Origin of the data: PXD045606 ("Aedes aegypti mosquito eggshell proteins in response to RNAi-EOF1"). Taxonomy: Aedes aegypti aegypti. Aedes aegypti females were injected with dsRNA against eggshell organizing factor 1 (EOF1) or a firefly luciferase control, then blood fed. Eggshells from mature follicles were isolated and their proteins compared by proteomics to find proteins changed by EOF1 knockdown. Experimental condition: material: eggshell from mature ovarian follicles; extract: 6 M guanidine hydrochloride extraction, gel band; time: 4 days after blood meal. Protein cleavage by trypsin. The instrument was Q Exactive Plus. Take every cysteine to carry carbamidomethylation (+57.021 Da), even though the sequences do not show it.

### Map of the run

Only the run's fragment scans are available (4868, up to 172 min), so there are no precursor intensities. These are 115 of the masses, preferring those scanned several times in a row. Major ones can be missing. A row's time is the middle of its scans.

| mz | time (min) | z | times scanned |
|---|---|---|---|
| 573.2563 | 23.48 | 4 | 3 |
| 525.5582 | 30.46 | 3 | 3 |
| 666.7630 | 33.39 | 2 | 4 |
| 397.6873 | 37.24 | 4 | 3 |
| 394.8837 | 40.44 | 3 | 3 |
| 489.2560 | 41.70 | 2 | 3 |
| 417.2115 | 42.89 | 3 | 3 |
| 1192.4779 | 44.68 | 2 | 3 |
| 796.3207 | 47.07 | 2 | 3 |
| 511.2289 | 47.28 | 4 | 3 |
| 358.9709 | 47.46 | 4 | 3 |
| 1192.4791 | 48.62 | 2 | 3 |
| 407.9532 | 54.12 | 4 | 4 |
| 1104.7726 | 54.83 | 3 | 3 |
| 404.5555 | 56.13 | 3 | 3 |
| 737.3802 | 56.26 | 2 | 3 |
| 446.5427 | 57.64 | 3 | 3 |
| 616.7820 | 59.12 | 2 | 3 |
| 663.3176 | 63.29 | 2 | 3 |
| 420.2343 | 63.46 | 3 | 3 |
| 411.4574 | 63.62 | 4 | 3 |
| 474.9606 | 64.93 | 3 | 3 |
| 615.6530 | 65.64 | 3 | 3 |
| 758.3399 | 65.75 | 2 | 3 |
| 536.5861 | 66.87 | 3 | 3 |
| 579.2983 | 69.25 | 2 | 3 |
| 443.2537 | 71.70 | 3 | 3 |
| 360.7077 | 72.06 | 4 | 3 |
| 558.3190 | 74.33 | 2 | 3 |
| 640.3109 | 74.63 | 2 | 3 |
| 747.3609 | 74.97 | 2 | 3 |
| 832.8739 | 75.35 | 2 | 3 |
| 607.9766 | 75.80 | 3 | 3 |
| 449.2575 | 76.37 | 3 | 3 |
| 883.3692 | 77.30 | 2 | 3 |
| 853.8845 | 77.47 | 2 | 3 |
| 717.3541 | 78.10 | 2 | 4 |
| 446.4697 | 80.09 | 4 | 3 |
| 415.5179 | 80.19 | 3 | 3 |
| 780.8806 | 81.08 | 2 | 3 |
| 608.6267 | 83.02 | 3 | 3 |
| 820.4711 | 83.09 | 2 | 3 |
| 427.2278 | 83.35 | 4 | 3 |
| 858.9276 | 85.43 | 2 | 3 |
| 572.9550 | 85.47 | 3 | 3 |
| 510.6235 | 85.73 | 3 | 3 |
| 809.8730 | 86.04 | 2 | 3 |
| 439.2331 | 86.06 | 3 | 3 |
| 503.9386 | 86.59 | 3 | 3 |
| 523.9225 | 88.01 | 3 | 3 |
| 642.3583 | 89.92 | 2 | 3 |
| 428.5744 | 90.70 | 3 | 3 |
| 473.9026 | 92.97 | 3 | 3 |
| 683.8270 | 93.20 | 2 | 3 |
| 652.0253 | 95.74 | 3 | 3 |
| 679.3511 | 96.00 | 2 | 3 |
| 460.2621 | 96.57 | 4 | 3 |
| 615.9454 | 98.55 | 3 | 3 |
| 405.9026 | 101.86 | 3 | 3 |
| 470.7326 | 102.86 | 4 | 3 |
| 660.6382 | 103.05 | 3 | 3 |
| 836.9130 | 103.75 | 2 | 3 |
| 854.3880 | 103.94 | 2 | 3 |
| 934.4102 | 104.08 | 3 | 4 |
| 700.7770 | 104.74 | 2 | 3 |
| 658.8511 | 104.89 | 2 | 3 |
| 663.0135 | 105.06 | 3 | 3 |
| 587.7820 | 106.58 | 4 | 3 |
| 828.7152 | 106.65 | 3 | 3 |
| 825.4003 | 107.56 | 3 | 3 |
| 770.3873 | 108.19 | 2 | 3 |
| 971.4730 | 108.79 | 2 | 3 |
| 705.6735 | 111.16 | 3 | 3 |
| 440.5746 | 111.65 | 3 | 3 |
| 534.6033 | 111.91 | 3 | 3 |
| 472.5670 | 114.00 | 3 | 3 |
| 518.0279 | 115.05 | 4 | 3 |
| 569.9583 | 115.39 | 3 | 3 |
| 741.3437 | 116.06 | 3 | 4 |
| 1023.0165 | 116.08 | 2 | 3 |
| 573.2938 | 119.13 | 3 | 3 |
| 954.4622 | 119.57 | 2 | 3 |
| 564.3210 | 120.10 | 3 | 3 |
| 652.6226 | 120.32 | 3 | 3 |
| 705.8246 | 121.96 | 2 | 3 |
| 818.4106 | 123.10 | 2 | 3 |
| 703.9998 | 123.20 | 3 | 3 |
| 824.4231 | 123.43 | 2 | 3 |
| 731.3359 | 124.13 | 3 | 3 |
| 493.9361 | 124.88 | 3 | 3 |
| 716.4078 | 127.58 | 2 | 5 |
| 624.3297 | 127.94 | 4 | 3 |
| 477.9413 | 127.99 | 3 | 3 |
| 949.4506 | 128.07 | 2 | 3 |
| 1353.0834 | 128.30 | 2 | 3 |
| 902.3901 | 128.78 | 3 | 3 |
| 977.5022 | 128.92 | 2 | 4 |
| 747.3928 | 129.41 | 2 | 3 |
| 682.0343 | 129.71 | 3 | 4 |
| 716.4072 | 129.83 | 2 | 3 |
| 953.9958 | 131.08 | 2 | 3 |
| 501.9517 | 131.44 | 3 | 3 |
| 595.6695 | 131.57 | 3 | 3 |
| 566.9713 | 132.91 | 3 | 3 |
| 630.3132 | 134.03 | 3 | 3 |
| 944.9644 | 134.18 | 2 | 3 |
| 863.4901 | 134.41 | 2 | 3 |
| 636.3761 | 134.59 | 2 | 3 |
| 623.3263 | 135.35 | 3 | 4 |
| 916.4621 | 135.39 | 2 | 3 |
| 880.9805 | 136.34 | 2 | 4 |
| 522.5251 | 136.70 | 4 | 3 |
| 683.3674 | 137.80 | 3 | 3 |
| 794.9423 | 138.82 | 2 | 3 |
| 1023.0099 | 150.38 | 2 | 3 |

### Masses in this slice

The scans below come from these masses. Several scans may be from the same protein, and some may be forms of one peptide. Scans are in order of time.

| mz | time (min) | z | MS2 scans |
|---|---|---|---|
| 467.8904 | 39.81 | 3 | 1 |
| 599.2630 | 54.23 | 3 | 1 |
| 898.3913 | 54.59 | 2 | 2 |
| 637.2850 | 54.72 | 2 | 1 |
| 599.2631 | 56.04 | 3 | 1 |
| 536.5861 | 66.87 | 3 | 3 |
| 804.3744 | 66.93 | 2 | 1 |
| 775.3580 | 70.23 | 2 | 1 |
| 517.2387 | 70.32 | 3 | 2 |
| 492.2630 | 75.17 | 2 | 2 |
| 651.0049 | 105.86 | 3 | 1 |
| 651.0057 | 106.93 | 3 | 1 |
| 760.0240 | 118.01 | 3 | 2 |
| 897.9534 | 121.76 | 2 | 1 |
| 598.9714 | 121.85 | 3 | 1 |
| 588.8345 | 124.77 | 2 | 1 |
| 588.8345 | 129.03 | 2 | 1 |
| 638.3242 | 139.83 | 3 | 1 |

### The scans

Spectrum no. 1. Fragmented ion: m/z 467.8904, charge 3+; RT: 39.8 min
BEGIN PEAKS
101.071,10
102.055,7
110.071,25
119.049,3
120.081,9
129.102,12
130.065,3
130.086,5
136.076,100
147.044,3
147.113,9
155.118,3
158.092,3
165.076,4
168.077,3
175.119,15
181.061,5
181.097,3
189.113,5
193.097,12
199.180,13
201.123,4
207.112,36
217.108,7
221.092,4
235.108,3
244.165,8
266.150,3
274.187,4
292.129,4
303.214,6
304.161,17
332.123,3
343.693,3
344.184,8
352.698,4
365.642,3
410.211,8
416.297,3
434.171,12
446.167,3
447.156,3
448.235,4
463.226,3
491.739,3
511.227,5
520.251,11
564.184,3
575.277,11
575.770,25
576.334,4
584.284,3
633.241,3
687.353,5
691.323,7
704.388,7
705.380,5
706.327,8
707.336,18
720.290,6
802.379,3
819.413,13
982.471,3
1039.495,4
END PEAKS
Call: AYQGYDQCLRK (99%)
From: Uncharacterized protein (5578511, A0A6I8U4F2)
Ions assigned:
136.076,Imm-Y
207.112,a2
575.770,y9-NH3^2+
819.413,y6
193.097,int GY-CO
129.102,y1-H2O
520.251,y8^2+
575.277,y9-H2O^2+
101.071,Imm-Q
147.113,y1
410.211,y6^2+
344.184,y5-NH3^2+
704.388,y5
303.214,y2
687.353,y5-NH3
130.086,y1-NH3
576.334,y4
352.698,y5^2+
1039.495,y8
221.092,int GY
292.129,int YQ
235.108,b2
416.297,y3
491.739,y7^2+
584.284,y9^2+
982.471,y7

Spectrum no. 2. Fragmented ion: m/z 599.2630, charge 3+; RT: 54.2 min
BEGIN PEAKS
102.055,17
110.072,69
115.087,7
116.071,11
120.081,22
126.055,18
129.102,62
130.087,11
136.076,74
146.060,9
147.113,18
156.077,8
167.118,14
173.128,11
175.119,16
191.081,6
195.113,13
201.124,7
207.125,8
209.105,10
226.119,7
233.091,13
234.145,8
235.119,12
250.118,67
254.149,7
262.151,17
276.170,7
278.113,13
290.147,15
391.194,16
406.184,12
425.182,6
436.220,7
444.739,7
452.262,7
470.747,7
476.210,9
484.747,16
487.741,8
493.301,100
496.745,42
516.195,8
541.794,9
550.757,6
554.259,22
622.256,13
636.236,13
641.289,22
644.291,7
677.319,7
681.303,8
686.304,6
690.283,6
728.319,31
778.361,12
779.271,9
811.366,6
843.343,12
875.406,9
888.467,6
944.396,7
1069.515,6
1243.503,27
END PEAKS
Call: NYFKPSDTDSSYESR (99%)
From: Uncharacterized protein (5578511, A0A6I8U4F2)
Ions assigned:
136.076,Imm-Y
250.118,a2
728.319,y6
1243.503,y11
554.259,y4
641.289,y5
120.081,Imm-F
262.151,y2
102.055,Imm-E
175.119,y1
391.194,y3
278.113,b2
622.256,y11^2+
843.343,y7
516.195,int PSDTD
944.396,y8
425.182,b3
686.304,y12^2+

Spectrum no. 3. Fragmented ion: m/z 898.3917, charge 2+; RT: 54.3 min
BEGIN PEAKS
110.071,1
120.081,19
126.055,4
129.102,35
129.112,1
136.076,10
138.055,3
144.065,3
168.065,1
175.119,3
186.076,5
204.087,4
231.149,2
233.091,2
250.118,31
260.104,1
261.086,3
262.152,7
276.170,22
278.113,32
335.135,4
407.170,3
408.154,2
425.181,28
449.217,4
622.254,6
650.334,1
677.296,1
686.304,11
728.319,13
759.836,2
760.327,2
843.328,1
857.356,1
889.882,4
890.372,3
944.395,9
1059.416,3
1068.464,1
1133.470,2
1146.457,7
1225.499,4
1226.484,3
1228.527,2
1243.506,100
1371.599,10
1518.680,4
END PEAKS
The same neutral mass as scan 2, at another charge and at about the same time. The peaks in common include scan 2's b3, y1, y2, y6, y8, y11, y11^2+ and y12^2+.
Call: NYFKPSDTDSSYESR (99%)
From: Uncharacterized protein (5578511, A0A6I8U4F2)
Ions assigned:
1243.506,y11
278.113,b2
250.118,a2
425.181,b3
276.170,int FK
120.081,Imm-F
728.319,y6
686.304,y12^2+
136.076,Imm-Y
1371.599,y12
944.395,y8
1146.457,y10
262.152,y2
622.254,y11^2+
1518.680,y13
889.882,p-NH3^2+
1225.499,b11-NH3
261.086,b2-NH3
175.119,y1
407.170,b3-H2O
1226.484,y11-NH3
1059.416,y9
759.836,y13^2+
408.154,b3-NH3
677.296,y12-H2O^2+
129.112,Imm-R
1068.464,b9
650.334,b5
260.104,b2-H2O

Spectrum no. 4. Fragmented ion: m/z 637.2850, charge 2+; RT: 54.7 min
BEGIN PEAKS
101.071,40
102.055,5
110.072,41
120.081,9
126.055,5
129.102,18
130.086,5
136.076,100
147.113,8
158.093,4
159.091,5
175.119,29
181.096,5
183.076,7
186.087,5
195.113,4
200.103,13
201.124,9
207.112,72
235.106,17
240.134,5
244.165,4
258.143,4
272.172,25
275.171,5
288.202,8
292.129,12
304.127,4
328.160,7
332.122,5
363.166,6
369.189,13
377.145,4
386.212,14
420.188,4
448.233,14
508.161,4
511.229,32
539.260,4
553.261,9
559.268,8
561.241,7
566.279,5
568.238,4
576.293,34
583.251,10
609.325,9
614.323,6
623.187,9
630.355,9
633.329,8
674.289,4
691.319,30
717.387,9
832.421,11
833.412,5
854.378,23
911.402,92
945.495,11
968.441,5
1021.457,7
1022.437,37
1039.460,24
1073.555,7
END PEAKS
Compared with scan 1, the neutral mass is about 128.09 Da lighter. Recurring here: scan 1's b2. Moved by the same mass: scan 1's y2 to 175.119 (y1 here), y3 to 288.202 (y2 here), y4 to 448.233 (y3 here), y5 to 576.293 (y4 here), y6 to 691.319 (y5 here).
Call: AYQGYDQCLR (99%)
From: Uncharacterized protein (5578511, A0A6I8U4F2)
Ions assigned:
136.076,Imm-Y
911.402,y7
207.112,a2
101.071,Imm-Q
1022.437,y8-NH3
576.293,y4
511.229,y8-H2O^2+
691.319,y5
175.119,y1
1039.460,y8
854.378,y6
235.106,b2
448.233,y3
292.129,int YQ
583.251,b5
559.268,y4-NH3
288.202,y2
1021.457,y8-H2O
363.166,b3
186.087,int QG
674.289,y5-NH3
420.188,b4
158.093,y1-NH3

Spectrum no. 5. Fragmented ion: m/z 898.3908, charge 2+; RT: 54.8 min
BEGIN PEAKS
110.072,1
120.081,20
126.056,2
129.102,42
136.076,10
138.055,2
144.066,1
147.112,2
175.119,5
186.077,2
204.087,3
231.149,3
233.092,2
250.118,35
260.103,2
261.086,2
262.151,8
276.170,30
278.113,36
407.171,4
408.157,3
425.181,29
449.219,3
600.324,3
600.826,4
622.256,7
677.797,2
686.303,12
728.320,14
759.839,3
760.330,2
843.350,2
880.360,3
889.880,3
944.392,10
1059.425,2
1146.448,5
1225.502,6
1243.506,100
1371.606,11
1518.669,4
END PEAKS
Same neutral mass as scan 2, in a different charge state. Recurring here: that scan's y1, y2, y6, y7, y8, y11, y11^2+ and y12^2+.
Call: NYFKPSDTDSSYESR (99%)
From: Uncharacterized protein (5578511, A0A6I8U4F2)
Ions assigned:
1243.506,y11
278.113,b2
250.118,a2
276.170,int FK
425.181,b3
120.081,Imm-F
728.320,y6
686.303,y12^2+
1371.606,y12
136.076,Imm-Y
944.392,y8
262.151,y2
622.256,y11^2+
1225.502,b11-NH3
175.119,y1
1146.448,y10
1518.669,y13
407.171,b3-H2O
889.880,p-NH3^2+
408.157,b3-NH3
759.839,y13^2+
677.797,y12-NH3^2+
261.086,b2-NH3
1059.425,y9
843.350,y7
260.103,b2-H2O

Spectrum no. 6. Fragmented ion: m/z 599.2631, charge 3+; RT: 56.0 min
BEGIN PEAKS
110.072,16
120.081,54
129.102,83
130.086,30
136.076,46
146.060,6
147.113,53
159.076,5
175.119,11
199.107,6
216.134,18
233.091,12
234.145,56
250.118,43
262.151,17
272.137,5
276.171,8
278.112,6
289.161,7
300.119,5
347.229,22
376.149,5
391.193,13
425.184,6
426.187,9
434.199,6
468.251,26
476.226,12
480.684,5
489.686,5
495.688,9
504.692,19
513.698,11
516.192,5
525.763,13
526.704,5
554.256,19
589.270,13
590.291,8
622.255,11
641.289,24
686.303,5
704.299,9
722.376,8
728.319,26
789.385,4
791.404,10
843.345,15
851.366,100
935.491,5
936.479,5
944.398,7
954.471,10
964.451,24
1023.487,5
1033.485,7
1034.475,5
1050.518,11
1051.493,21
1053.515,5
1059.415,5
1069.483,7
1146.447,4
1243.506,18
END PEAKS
The same precursor as scan 2, but 2 min later. The peaks in common include that scan's y4, y5, y6, y7, y8, y11, y11^2+ and y12^2+.
Call: NYFKPSDTDSSYESR (99%)
From: Uncharacterized protein (5578511, A0A6I8U4F2)
Ions assigned:
120.081,Imm-F
136.076,Imm-Y
250.118,a2
728.319,y6
641.289,y5
554.256,y4
1243.506,y11
262.151,y2
843.345,y7
391.193,y3
175.119,y1
622.255,y11^2+
944.398,y8
425.184,b3
278.112,b2
300.119,int PSD
516.192,int PSDTD
1059.415,y9
686.303,y12^2+
1146.447,y10

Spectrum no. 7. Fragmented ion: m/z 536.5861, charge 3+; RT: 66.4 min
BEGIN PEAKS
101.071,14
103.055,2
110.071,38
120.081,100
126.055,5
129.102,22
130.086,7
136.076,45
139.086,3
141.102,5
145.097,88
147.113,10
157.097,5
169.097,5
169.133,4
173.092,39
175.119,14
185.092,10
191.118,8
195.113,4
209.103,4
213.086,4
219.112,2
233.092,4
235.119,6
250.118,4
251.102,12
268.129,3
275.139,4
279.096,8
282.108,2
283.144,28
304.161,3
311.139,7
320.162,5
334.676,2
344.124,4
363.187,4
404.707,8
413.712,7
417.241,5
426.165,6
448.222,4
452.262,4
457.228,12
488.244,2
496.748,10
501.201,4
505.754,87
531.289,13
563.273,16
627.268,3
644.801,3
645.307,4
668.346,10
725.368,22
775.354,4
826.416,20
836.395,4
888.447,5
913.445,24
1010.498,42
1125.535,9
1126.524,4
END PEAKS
Call: TAFYDPSTGHNLER (99%)
From: a variant or close relative of Uncharacterized protein (5578511, A0A6I8U4F2)
Ions assigned:
120.081,Imm-F
145.097,a2
505.754,y9^2+
136.076,Imm-Y
1010.498,y9
173.092,b2
110.071,Imm-H
283.144,int FY-CO
913.445,y8
725.368,y6
826.416,y7
563.273,y10^2+
175.119,y1
531.289,y4
457.228,y8^2+
251.102,int YD-CO
668.346,y5
496.748,y9-H2O^2+
185.092,int PS
1125.535,y10
404.707,y7-H2O^2+
191.118,int AF-CO
279.096,int YD
311.139,int FY
413.712,y7^2+
426.165,int FYD
157.097,int PS-CO
417.241,y3
320.162,b3
448.222,y8-H2O^2+
363.187,y6^2+
213.086,int DP
645.307,y11^2+ 13C
644.801,y11^2+
304.161,y2
219.112,int AF
334.676,y5^2+

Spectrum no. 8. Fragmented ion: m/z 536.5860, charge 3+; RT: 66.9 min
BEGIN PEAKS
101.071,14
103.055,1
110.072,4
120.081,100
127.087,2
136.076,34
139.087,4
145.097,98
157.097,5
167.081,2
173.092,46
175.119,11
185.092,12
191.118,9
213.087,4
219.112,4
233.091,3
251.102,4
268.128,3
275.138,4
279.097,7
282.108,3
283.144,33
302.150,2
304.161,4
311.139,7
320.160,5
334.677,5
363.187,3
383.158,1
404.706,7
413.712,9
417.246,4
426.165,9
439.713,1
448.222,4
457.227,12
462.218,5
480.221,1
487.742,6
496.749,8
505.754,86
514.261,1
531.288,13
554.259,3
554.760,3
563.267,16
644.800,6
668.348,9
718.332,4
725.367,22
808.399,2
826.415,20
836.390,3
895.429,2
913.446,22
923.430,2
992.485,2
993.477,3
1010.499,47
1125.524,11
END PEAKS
The same precursor as scan 7. The peaks in common include that scan's y7^2+, y8, y8^2+, y9, y9^2+, y10, y10^2+ and y11^2+.
Call: TAFYDPSTGHNLER (99%)
From: a variant or close relative of Uncharacterized protein (5578511, A0A6I8U4F2)
Ions assigned:
120.081,Imm-F
145.097,a2
505.754,y9^2+
1010.499,y9
173.092,b2
136.076,Imm-Y
283.144,int FY-CO
725.367,y6
913.446,y8
826.415,y7
563.267,y10^2+
531.288,y4
457.227,y8^2+
185.092,int PS
175.119,y1
1125.524,y10
668.348,y5
191.118,int AF-CO
413.712,y7^2+
426.165,int FYD
496.749,y9-H2O^2+
311.139,int FY
279.097,int YD
404.706,y7-H2O^2+
644.800,y11^2+
320.160,b3
157.097,int PS-CO
334.677,y5^2+
219.112,int AF
251.102,int YD-CO
417.246,y3
304.161,y2
110.072,Imm-H
213.087,int DP
448.222,y8-H2O^2+
718.332,y12^2+
554.760,y10-H2O^2+ 13C
363.187,y6^2+
993.477,y9-NH3
554.259,y10-H2O^2+
895.429,y8-H2O
992.485,y9-H2O
167.081,int PS-H2O
302.150,b3-H2O
808.399,y7-H2O
480.221,int PSTGH
514.261,y4-NH3

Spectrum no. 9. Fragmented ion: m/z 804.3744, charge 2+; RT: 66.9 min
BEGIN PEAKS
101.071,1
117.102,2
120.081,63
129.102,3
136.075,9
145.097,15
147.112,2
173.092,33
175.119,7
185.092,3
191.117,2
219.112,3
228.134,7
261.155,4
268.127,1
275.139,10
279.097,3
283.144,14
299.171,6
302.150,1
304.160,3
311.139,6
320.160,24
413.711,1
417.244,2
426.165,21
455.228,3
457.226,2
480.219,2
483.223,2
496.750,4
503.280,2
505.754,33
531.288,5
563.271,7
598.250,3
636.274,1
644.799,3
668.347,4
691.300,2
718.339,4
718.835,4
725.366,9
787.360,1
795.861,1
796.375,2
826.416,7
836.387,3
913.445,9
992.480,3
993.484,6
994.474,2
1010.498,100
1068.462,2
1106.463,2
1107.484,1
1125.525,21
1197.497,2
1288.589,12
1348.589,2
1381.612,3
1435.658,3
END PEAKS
Same neutral mass as scan 8, in a different charge state and at about the same time. Recurring here: that scan's y8, y8^2+, y9, y9^2+, y10, y10^2+, y11^2+ and y12^2+.
Call: TAFYDPSTGHNLER (99%)
From: a variant or close relative of Uncharacterized protein (5578511, A0A6I8U4F2)
Ions assigned:
1010.498,y9
120.081,Imm-F
505.754,y9^2+
173.092,b2
320.160,b3
426.165,int FYD
1125.525,y10
145.097,a2
283.144,int FY-CO
1288.589,y11
725.366,y6
913.445,y8
136.075,Imm-Y
563.271,y10^2+
228.134,int NL
826.416,y7
175.119,y1
311.139,int FY
531.288,y4
718.835,y12^2+ 13C
718.339,y12^2+
668.347,y5
496.750,y9-H2O^2+
1435.658,y12
644.799,y11^2+
598.250,b5
185.092,int PS
279.097,int YD
219.112,int AF
455.228,a4
304.160,y2
191.117,int AF-CO
417.244,y3
457.226,y8^2+
480.219,int PSTGH
483.223,b4
302.150,b3-H2O
795.861,p-NH3^2+
413.711,y7^2+

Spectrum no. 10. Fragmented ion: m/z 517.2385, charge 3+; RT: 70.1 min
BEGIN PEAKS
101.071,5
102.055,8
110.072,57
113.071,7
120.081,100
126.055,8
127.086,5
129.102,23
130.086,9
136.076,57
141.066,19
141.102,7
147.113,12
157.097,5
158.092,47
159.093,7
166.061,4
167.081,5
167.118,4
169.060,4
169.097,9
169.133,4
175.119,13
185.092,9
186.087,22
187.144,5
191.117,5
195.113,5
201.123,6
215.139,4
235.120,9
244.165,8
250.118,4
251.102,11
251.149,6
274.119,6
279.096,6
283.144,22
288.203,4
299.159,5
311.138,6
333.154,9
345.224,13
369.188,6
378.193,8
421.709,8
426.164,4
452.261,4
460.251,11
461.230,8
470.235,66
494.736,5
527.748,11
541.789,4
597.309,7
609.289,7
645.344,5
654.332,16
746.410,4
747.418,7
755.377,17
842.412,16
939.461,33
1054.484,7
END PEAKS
Call: NAFYDPSTGHDLGR (99%)
From: Uncharacterized protein (5578511, A0A6I8U4F2)
Ions assigned:
120.081,Imm-F
470.235,y9^2+
136.076,Imm-Y
110.072,Imm-H
158.092,a2
939.461,y9
186.087,b2
283.144,int FY-CO
755.377,y7
842.412,y8
654.332,y6
345.224,y3
175.119,y1
251.102,int YD-CO
527.748,y10^2+
460.251,y4
333.154,b3
185.092,int PS
378.193,y7^2+
421.709,y8^2+
461.230,y9-H2O^2+
597.309,y5
1054.484,y10
311.138,int FY
279.096,int YD
369.188,y7-H2O^2+
167.081,int PS-H2O
299.159,y5^2+
157.097,int PS-CO
169.060,b2-NH3
426.164,int FYD

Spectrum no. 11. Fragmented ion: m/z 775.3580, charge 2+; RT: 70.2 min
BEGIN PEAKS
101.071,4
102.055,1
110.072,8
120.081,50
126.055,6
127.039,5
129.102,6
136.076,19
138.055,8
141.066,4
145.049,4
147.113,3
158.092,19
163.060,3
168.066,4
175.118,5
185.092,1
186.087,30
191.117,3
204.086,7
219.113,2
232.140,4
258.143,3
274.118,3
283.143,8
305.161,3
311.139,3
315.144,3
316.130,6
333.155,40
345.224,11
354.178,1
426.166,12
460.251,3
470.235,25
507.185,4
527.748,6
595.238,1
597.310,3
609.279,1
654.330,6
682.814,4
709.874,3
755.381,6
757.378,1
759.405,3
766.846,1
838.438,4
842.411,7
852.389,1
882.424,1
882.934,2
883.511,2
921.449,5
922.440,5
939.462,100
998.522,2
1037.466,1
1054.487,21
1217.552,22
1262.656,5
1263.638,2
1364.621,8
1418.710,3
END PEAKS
The same neutral mass as scan 10, at another charge and at about the same time. Shared peaks include scan 10's y5, y6, y7, y8, y9, y9^2+, y10 and y10^2+.
Call: NAFYDPSTGHDLGR (99%)
From: Uncharacterized protein (5578511, A0A6I8U4F2)
Ions assigned:
939.462,y9
120.081,Imm-F
333.155,b3
186.087,b2
470.235,y9^2+
1217.552,y11
1054.487,y10
158.092,a2
136.076,Imm-Y
426.166,int FYD
345.224,y3
110.072,Imm-H
1364.621,y12
283.143,int FY-CO
842.411,y8
755.381,y7
654.330,y6
527.748,y10^2+
316.130,b3-NH3
175.118,y1
922.440,y9-NH3
921.449,y9-H2O
682.814,y12^2+
232.140,y2
305.161,a3
315.144,b3-H2O
311.139,int FY
460.251,y4
191.117,int AF-CO
597.310,y5
219.113,int AF
609.279,y11^2+
766.846,p-NH3^2+
1037.466,y10-NH3
185.092,int PS

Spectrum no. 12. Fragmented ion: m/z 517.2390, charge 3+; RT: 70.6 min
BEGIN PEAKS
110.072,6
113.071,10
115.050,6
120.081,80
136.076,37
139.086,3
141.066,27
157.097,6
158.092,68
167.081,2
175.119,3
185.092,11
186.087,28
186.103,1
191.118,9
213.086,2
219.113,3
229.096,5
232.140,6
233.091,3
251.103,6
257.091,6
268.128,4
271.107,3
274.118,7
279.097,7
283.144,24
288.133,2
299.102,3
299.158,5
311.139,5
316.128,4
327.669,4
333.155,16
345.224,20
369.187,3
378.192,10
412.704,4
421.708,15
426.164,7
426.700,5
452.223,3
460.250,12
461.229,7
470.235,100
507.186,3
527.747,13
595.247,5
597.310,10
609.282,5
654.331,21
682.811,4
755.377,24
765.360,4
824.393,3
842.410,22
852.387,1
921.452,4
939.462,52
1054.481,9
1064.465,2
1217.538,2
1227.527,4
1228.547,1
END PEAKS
The same precursor as scan 10. Shared peaks include that scan's y7, y7^2+, y8, y8^2+, y9, y9^2+, y10 and y10^2+.
Call: NAFYDPSTGHDLGR (99%)
From: Uncharacterized protein (5578511, A0A6I8U4F2)
Ions assigned:
470.235,y9^2+
120.081,Imm-F
158.092,a2
939.462,y9
136.076,Imm-Y
186.087,b2
283.144,int FY-CO
755.377,y7
842.410,y8
654.331,y6
345.224,y3
333.155,b3
421.708,y8^2+
527.747,y10^2+
460.250,y4
185.092,int PS
597.310,y5
378.192,y7^2+
1054.481,y10
191.118,int AF-CO
461.229,y9-H2O^2+
426.164,int FYD
279.097,int YD
110.072,Imm-H
251.103,int YD-CO
232.140,y2
157.097,int PS-CO
311.139,int FY
595.247,int PSTGHD
609.282,y11^2+
299.158,y5^2+
316.128,b3-NH3
412.704,y8-H2O^2+
327.669,y6^2+
921.452,y9-H2O
682.811,y12^2+
369.187,y7-H2O^2+
175.119,y1
219.113,int AF
824.393,y8-H2O
213.086,int DP
167.081,int PS-H2O

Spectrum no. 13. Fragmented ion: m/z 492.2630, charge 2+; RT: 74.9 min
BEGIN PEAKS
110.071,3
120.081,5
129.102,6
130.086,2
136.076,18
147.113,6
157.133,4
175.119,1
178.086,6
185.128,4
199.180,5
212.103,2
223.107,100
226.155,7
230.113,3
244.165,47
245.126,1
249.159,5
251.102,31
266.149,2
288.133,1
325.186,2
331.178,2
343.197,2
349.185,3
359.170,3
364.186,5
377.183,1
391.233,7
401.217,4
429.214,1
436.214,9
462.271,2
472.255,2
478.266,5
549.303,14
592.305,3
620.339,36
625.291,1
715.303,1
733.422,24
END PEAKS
Call: SYIAASFPK (99%)
From: Uncharacterized protein (5578511, A0A6I8U4F2)
Ions assigned:
223.107,a2
244.165,y2
620.339,y6
251.102,b2
733.422,y7
136.076,Imm-Y
549.303,y5
391.233,y3
226.155,y2-H2O
129.102,y1-H2O
147.113,y1
120.081,Imm-F
364.186,b3
478.266,y4
185.128,int IA
157.133,int IA-CO
230.113,int AAS
266.149,y5-H2O^2+
130.086,y1-NH3
212.103,int AAS-H2O
343.197,int IAAS
377.183,int AASF
245.126,int FP

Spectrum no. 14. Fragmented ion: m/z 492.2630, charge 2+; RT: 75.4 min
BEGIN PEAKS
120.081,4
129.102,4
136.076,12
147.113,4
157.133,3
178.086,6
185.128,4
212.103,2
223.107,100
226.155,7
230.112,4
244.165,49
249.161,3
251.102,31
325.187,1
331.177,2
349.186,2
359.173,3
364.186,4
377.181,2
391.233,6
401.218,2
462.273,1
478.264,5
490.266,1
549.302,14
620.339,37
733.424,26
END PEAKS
The same precursor as scan 13. The peaks in common include that scan's b3, y1, y2, y3, y4, y5, y6 and y7.
Call: SYIAASFPK (99%)
From: Uncharacterized protein (5578511, A0A6I8U4F2)
Ions assigned:
223.107,a2
244.165,y2
620.339,y6
251.102,b2
733.424,y7
549.302,y5
136.076,Imm-Y
226.155,y2-H2O
391.233,y3
478.264,y4
185.128,int IA
147.113,y1
120.081,Imm-F
364.186,b3
129.102,y1-H2O
230.112,int AAS
157.133,int IA-CO
377.181,int AASF
212.103,int AAS-H2O

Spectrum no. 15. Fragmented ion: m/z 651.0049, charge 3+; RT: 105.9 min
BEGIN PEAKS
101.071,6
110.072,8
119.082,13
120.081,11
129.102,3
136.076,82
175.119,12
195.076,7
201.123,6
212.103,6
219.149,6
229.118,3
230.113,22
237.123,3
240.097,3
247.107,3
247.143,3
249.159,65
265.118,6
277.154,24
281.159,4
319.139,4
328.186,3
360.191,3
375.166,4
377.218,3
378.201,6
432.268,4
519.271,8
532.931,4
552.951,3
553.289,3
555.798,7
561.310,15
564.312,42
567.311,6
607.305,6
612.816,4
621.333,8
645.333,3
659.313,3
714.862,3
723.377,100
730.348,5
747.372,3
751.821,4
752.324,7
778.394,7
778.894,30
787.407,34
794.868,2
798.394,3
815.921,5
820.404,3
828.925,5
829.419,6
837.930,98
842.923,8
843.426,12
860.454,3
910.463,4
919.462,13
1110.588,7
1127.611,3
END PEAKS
Call: LYTQFGNPGLLADETRR (99%)
From: a variant or close relative of Uncharacterized protein (5578511, A0A6I8U4F2)
Ions assigned:
723.377,y13^2+
837.930,y15^2+
136.076,Imm-Y
249.159,a2
564.312,y10^2+
787.407,y14^2+
778.894,y14-NH3^2+
277.154,b2
230.113,int TQ
561.310,y4
919.462,y16^2+
843.426,y7-NH3
175.119,y1
120.081,Imm-F
621.333,y11^2+
1110.588,y10-NH3
778.394,y14-H2O^2+
555.798,y10-NH3^2+
567.311,int PGLLAD
378.201,b3
829.419,y15-NH3^2+
265.118,int YT
212.103,int NP
101.071,Imm-Q
730.348,y6-NH3
828.925,y15-H2O^2+
432.268,y3
281.159,y4^2+
910.463,y16-H2O^2+
612.816,y11-NH3^2+
319.139,int FGN
659.313,y5-NH3
714.862,y13-NH3^2+
747.372,y6
237.123,int YT-CO
645.333,p-NH3^3+
1127.611,y10
860.454,y7
360.191,b3-H2O
247.107,int YT-H2O

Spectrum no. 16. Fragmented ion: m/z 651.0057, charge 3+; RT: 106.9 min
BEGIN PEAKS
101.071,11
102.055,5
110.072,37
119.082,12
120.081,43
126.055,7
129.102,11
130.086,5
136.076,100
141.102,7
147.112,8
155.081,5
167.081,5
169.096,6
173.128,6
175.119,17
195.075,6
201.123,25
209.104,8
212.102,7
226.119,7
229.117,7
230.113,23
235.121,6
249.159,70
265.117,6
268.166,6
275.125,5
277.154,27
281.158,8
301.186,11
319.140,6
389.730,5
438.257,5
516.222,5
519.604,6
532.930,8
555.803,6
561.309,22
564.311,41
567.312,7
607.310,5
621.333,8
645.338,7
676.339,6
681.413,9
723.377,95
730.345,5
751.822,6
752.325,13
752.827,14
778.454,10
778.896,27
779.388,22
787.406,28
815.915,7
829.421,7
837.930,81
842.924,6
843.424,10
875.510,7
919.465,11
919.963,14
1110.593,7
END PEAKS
Same precursor as scan 15. Shared peaks include that scan's y4, y4^2+, y10^2+, y11^2+, y13^2+, y14^2+, y15^2+ and y16^2+.
Call: LYTQFGNPGLLADETRR (99%)
From: a variant or close relative of Uncharacterized protein (5578511, A0A6I8U4F2)
Ions assigned:
136.076,Imm-Y
723.377,y13^2+
837.930,y15^2+
249.159,a2
120.081,Imm-F
564.311,y10^2+
787.406,y14^2+
277.154,b2
778.896,y14-NH3^2+
230.113,int TQ
561.309,y4
175.119,y1
919.963,y16^2+ 13C
101.071,Imm-Q
919.465,y16^2+
843.424,y7-NH3
621.333,y11^2+
281.158,y4^2+
212.102,int NP
1110.593,y10-NH3
567.312,int PGLLAD
829.421,y15-NH3^2+
676.339,y5
265.117,int YT
268.166,int PGL
555.803,y10-NH3^2+
319.140,int FGN
155.081,int PG
730.345,y6-NH3
102.055,Imm-E

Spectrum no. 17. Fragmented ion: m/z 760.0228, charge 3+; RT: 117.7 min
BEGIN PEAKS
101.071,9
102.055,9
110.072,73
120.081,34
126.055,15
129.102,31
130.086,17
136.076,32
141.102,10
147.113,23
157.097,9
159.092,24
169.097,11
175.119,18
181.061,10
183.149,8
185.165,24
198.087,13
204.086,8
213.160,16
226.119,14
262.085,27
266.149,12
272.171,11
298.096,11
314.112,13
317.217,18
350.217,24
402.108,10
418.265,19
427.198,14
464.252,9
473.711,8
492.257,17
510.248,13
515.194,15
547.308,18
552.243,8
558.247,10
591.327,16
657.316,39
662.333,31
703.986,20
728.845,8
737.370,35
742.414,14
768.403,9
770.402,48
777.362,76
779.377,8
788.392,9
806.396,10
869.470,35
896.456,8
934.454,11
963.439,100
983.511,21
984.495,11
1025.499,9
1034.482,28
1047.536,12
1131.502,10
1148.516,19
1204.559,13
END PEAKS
Call: LVHCFLVNM[+15.9949]NAWDDETGIK (99%)
From: Uncharacterized protein (5578511, A0A6I8U4F2)
Ions assigned:
963.439,y8
777.362,y7
110.072,Imm-H
770.402,b6
657.316,b5
869.470,b7
120.081,Imm-F
662.333,y6
129.102,y1-H2O
1034.482,y9
262.085,int NM[+15.9949]
159.092,Imm-W
185.165,a2
350.217,b3
147.113,y1
983.511,b8
1148.516,y10
418.265,y4
317.217,y3
547.308,y5
492.257,b8^2+
130.086,y1-NH3
213.160,b2
510.248,b4
298.096,int HC
558.247,int HCFL
1131.502,y10-NH3
102.055,Imm-E
473.711,y8-NH3^2+

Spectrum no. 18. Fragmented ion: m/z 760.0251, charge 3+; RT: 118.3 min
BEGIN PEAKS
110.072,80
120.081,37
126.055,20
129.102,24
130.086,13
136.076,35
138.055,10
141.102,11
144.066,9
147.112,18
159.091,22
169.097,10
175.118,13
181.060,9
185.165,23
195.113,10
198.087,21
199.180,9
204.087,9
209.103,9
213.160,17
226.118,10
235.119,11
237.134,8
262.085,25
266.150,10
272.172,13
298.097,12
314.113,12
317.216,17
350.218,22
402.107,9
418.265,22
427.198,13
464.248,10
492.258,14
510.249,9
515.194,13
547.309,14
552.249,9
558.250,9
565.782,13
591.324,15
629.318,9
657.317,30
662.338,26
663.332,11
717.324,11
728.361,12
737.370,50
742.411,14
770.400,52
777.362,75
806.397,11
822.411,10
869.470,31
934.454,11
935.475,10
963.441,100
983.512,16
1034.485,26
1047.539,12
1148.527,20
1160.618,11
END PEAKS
Same precursor as scan 17. The peaks in common include that scan's y3, y4, y5, y6, y7, y8, y9 and y10.
Call: LVHCFLVNM[+15.9949]NAWDDETGIK (99%)
From: Uncharacterized protein (5578511, A0A6I8U4F2)
Ions assigned:
963.441,y8
110.072,Imm-H
777.362,y7
770.400,b6
120.081,Imm-F
869.470,b7
657.317,b5
1034.485,y9
662.338,y6
262.085,int NM[+15.9949]
129.102,y1-H2O
185.165,a2
418.265,y4
159.091,Imm-W
350.218,b3
1148.527,y10
147.112,y1
213.160,b2
317.216,y3
983.512,b8
742.411,a6
492.258,b8^2+
547.309,y5
565.782,b9^2+
130.086,y1-NH3
298.097,int HC
558.250,int HCFL
510.249,b4
629.318,a5
237.134,int VH

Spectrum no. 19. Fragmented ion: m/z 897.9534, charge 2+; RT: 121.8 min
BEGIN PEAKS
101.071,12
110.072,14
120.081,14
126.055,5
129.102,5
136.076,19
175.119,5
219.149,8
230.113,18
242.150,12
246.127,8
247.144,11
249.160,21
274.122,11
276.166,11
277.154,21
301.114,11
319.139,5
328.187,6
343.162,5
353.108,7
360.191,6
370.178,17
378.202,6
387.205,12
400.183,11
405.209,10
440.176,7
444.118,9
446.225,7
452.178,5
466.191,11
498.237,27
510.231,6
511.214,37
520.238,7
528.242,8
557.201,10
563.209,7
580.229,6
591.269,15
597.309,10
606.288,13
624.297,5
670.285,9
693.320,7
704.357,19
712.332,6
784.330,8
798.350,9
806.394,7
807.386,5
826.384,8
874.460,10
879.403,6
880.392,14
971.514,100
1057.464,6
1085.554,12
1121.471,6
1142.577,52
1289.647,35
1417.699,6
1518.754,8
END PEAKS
Against scan 15, the neutral mass is about 156.10 Da lighter. Shared peaks include scan 15's b2, b3 and y1. Shifted by that mass: scan 15's y3 to 276.166 (y2 here), y4 to 405.209 (y3 here), y6 to 591.269 (y5 here), y7 to 704.357 (y6 here), y10 to 971.514 (y9 here).
Call: LYTQFGNPGLLADETR (99%)
From: a variant or close relative of Uncharacterized protein (5578511, A0A6I8U4F2)
Ions assigned:
971.514,y9
1142.577,y11
1289.647,y12
277.154,b2
249.160,a2
136.076,Imm-Y
704.357,y6
230.113,int TQ
591.269,y5
120.081,Imm-F
1085.554,y10
101.071,Imm-Q
276.166,y2
405.209,y3
874.460,y8
1518.754,y14
520.238,y4
693.320,b6-NH3
360.191,b3-H2O
1417.699,y13
378.202,b3
175.119,y1
319.139,int FGN

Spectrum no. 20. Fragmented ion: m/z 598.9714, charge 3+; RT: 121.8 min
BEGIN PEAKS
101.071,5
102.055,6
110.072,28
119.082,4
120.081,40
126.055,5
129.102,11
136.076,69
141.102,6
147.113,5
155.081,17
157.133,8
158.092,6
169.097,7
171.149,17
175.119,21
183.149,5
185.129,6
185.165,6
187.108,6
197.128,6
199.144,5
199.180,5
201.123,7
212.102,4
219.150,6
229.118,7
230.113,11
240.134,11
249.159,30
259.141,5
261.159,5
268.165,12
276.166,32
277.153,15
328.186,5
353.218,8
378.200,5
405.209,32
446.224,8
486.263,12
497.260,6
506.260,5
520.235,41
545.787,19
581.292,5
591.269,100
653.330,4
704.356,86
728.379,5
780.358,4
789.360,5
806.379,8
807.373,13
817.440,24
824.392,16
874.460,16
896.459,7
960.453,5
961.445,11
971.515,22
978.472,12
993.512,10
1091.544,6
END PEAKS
The same neutral mass as scan 19, at another charge and at about the same time. The peaks in common include scan 19's y1, y2, y3, y4, y5, y6, y8 and y9.
Call: LYTQFGNPGLLADETR (99%)
From: a variant or close relative of Uncharacterized protein (5578511, A0A6I8U4F2)
Ions assigned:
591.269,y5
704.356,y6
136.076,Imm-Y
520.235,y4
120.081,Imm-F
405.209,y3
276.166,y2
249.159,a2
817.440,y7
971.515,y9
175.119,y1
155.081,int PG
824.392,b7
874.460,y8
277.153,b2
807.373,b7-NH3
268.165,int PGL
486.263,y9^2+
978.472,b9
230.113,int TQ
961.445,b9-NH3
806.379,b7-H2O
157.133,int LA-CO
185.129,int LA
158.092,y1-NH3
102.055,Imm-E
1091.544,b10
960.453,b9-H2O
259.141,b2-H2O
101.071,Imm-Q
506.260,b4
378.200,b3
653.330,b5
212.102,int NP

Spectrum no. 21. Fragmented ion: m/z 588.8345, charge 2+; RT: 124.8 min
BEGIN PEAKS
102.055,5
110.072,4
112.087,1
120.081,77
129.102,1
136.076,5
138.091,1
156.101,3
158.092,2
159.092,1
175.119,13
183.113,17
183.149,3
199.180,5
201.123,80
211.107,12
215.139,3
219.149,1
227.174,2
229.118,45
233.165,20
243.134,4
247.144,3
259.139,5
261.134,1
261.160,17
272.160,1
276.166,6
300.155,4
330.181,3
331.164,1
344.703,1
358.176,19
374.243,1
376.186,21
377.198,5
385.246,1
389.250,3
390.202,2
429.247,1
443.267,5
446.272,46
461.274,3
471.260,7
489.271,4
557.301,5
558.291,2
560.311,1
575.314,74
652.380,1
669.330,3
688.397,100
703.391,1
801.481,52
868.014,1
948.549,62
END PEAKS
Call: EVFLIEGITR (99%)
From: Uncharacterized protein (5578511, A0A6I8U4F2)
Ions assigned:
688.397,y6
201.123,a2
120.081,Imm-F
575.314,y5
948.549,y8
801.481,y7
446.272,y4
229.118,b2
376.186,b3
233.165,int FL-CO
358.176,b3-H2O
261.160,int FL
175.119,y1
211.107,b2-H2O
471.260,b4-H2O
276.166,y2
102.055,a1
259.139,y2-NH3
199.180,int LI-CO
557.301,y5-H2O
489.271,b4
243.134,int IE
300.155,int IEG
215.139,int IT
389.250,y3
247.144,int VF
461.274,a4
227.174,int LI
158.092,y1-NH3
558.291,y5-NH3
429.247,y4-NH3
374.243,int FLI
272.160,int GIT
219.149,int VF-CO
112.087,Imm-R-NH3
344.703,y6^2+

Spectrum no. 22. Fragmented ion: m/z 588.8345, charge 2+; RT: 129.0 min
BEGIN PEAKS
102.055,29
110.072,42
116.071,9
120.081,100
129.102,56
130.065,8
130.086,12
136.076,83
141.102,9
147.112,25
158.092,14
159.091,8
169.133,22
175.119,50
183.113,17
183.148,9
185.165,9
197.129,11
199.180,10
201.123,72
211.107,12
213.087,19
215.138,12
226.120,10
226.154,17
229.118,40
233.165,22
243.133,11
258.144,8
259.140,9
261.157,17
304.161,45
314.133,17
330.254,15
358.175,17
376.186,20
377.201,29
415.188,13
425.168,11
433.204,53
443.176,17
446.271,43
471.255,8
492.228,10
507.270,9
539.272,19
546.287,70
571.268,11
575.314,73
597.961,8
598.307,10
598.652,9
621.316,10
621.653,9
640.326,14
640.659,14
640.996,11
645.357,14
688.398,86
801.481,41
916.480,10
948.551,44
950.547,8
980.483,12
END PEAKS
Same precursor as scan 21, but 4 min later. Shared peaks include scan 21's b2, b3, y1, y4, y5, y6, y7 and y8.
Call: EVFLIEGITR (99%)
From: Uncharacterized protein (5578511, A0A6I8U4F2)
Ions assigned:
120.081,Imm-F
688.398,y6
575.314,y5
201.123,a2
175.119,y1
948.551,y8
446.271,y4
801.481,y7
229.118,b2
102.055,a1
233.165,int FL-CO
376.186,b3
261.157,int FL
358.175,b3-H2O
158.092,y1-NH3
211.107,b2-H2O
215.138,int IT
197.129,int IT-H2O
243.133,int IE
259.140,y2-NH3
471.255,b4-H2O

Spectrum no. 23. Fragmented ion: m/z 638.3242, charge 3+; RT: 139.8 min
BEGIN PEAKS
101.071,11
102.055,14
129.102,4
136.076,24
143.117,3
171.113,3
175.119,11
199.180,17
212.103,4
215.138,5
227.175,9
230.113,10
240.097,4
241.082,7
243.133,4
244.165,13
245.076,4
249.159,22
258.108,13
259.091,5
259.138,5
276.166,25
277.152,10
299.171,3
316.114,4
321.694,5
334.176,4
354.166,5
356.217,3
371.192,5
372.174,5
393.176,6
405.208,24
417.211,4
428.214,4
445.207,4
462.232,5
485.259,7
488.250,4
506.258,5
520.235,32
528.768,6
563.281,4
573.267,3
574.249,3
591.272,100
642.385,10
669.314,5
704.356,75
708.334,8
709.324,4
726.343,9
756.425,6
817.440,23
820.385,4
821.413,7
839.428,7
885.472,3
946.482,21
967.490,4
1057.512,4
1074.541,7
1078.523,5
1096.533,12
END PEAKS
Call: LYTQYGIQELLADETR (99%)
From: Uncharacterized protein (5578511, A0A6I8U4F2)
Ions assigned:
591.272,y5
704.356,y6
520.235,y4
276.166,y2
405.208,y3
136.076,Imm-Y
817.440,y7
249.159,a2
946.482,y8
199.180,int LL-CO
102.055,Imm-E
258.108,int QE
1096.533,b9
175.119,y1
101.071,Imm-Q
277.152,b2
230.113,int TQ
726.343,b6
227.175,int LL
708.334,b6-H2O
1074.541,y9
839.428,b7
821.413,b7-H2O
393.176,int YTQ
528.768,y9-H2O^2+
259.138,y2-NH3
1078.523,b9-H2O
506.258,b4
215.138,int EL-CO
462.232,int QYGI
371.192,int IQE
334.176,int YGI
243.133,int EL
967.490,b8
709.324,b6-NH3
488.250,b4-H2O
1057.512,y9-NH3
316.114,int ADE
240.097,int QE-H2O
428.214,int GIQE
212.103,int TQ-H2O
245.076,int DE
299.171,int GIQ
573.267,y5-H2O
143.117,int GI-CO
171.113,int GI
574.249,y5-NH3
356.217,int ELL

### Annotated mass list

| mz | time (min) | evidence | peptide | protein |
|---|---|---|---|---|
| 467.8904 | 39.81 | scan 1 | AYQGYDQCLRK | Uncharacterized protein (A0A6I8U4F2) |
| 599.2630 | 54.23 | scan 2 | NYFKPSDTDSSYESR | Uncharacterized protein (A0A6I8U4F2) |
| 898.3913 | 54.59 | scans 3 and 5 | NYFKPSDTDSSYESR | Uncharacterized protein (A0A6I8U4F2) |
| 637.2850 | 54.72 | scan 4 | AYQGYDQCLR | Uncharacterized protein (A0A6I8U4F2) |
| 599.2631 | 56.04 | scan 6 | NYFKPSDTDSSYESR | Uncharacterized protein (A0A6I8U4F2) |
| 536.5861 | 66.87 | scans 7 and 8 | TAFYDPSTGHNLER | a variant or close relative of Uncharacterized protein (A0A6I8U4F2) |
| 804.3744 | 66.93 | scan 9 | TAFYDPSTGHNLER | a variant or close relative of Uncharacterized protein (A0A6I8U4F2) |
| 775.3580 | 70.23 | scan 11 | NAFYDPSTGHDLGR | Uncharacterized protein (A0A6I8U4F2) |
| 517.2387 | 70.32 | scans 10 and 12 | NAFYDPSTGHDLGR | Uncharacterized protein (A0A6I8U4F2) |
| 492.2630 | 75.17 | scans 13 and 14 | SYIAASFPK | Uncharacterized protein (A0A6I8U4F2) |
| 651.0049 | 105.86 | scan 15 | LYTQFGNPGLLADETRR | a variant or close relative of Uncharacterized protein (A0A6I8U4F2) |
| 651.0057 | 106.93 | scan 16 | LYTQFGNPGLLADETRR | a variant or close relative of Uncharacterized protein (A0A6I8U4F2) |
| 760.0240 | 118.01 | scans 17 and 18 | LVHCFLVNM[+15.9949]NAWDDETGIK | Uncharacterized protein (A0A6I8U4F2) |
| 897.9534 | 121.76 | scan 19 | LYTQFGNPGLLADETR | a variant or close relative of Uncharacterized protein (A0A6I8U4F2) |
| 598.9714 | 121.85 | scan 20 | LYTQFGNPGLLADETR | a variant or close relative of Uncharacterized protein (A0A6I8U4F2) |
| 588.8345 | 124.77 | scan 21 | EVFLIEGITR | Uncharacterized protein (A0A6I8U4F2) |
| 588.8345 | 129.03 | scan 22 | EVFLIEGITR | Uncharacterized protein (A0A6I8U4F2) |
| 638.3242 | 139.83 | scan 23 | LYTQYGIQELLADETR | Uncharacterized protein (A0A6I8U4F2) |

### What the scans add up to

- Scans 1, 2, 3, 4, 5, 6, 7, 8, 9, 10, 11, 12, 13, 14, 15, 16, 17, 18, 19, 20, 21, 22 and 23: 11 peptides of Uncharacterized protein (5578511, A0A6I8U4F2) or of its close relatives.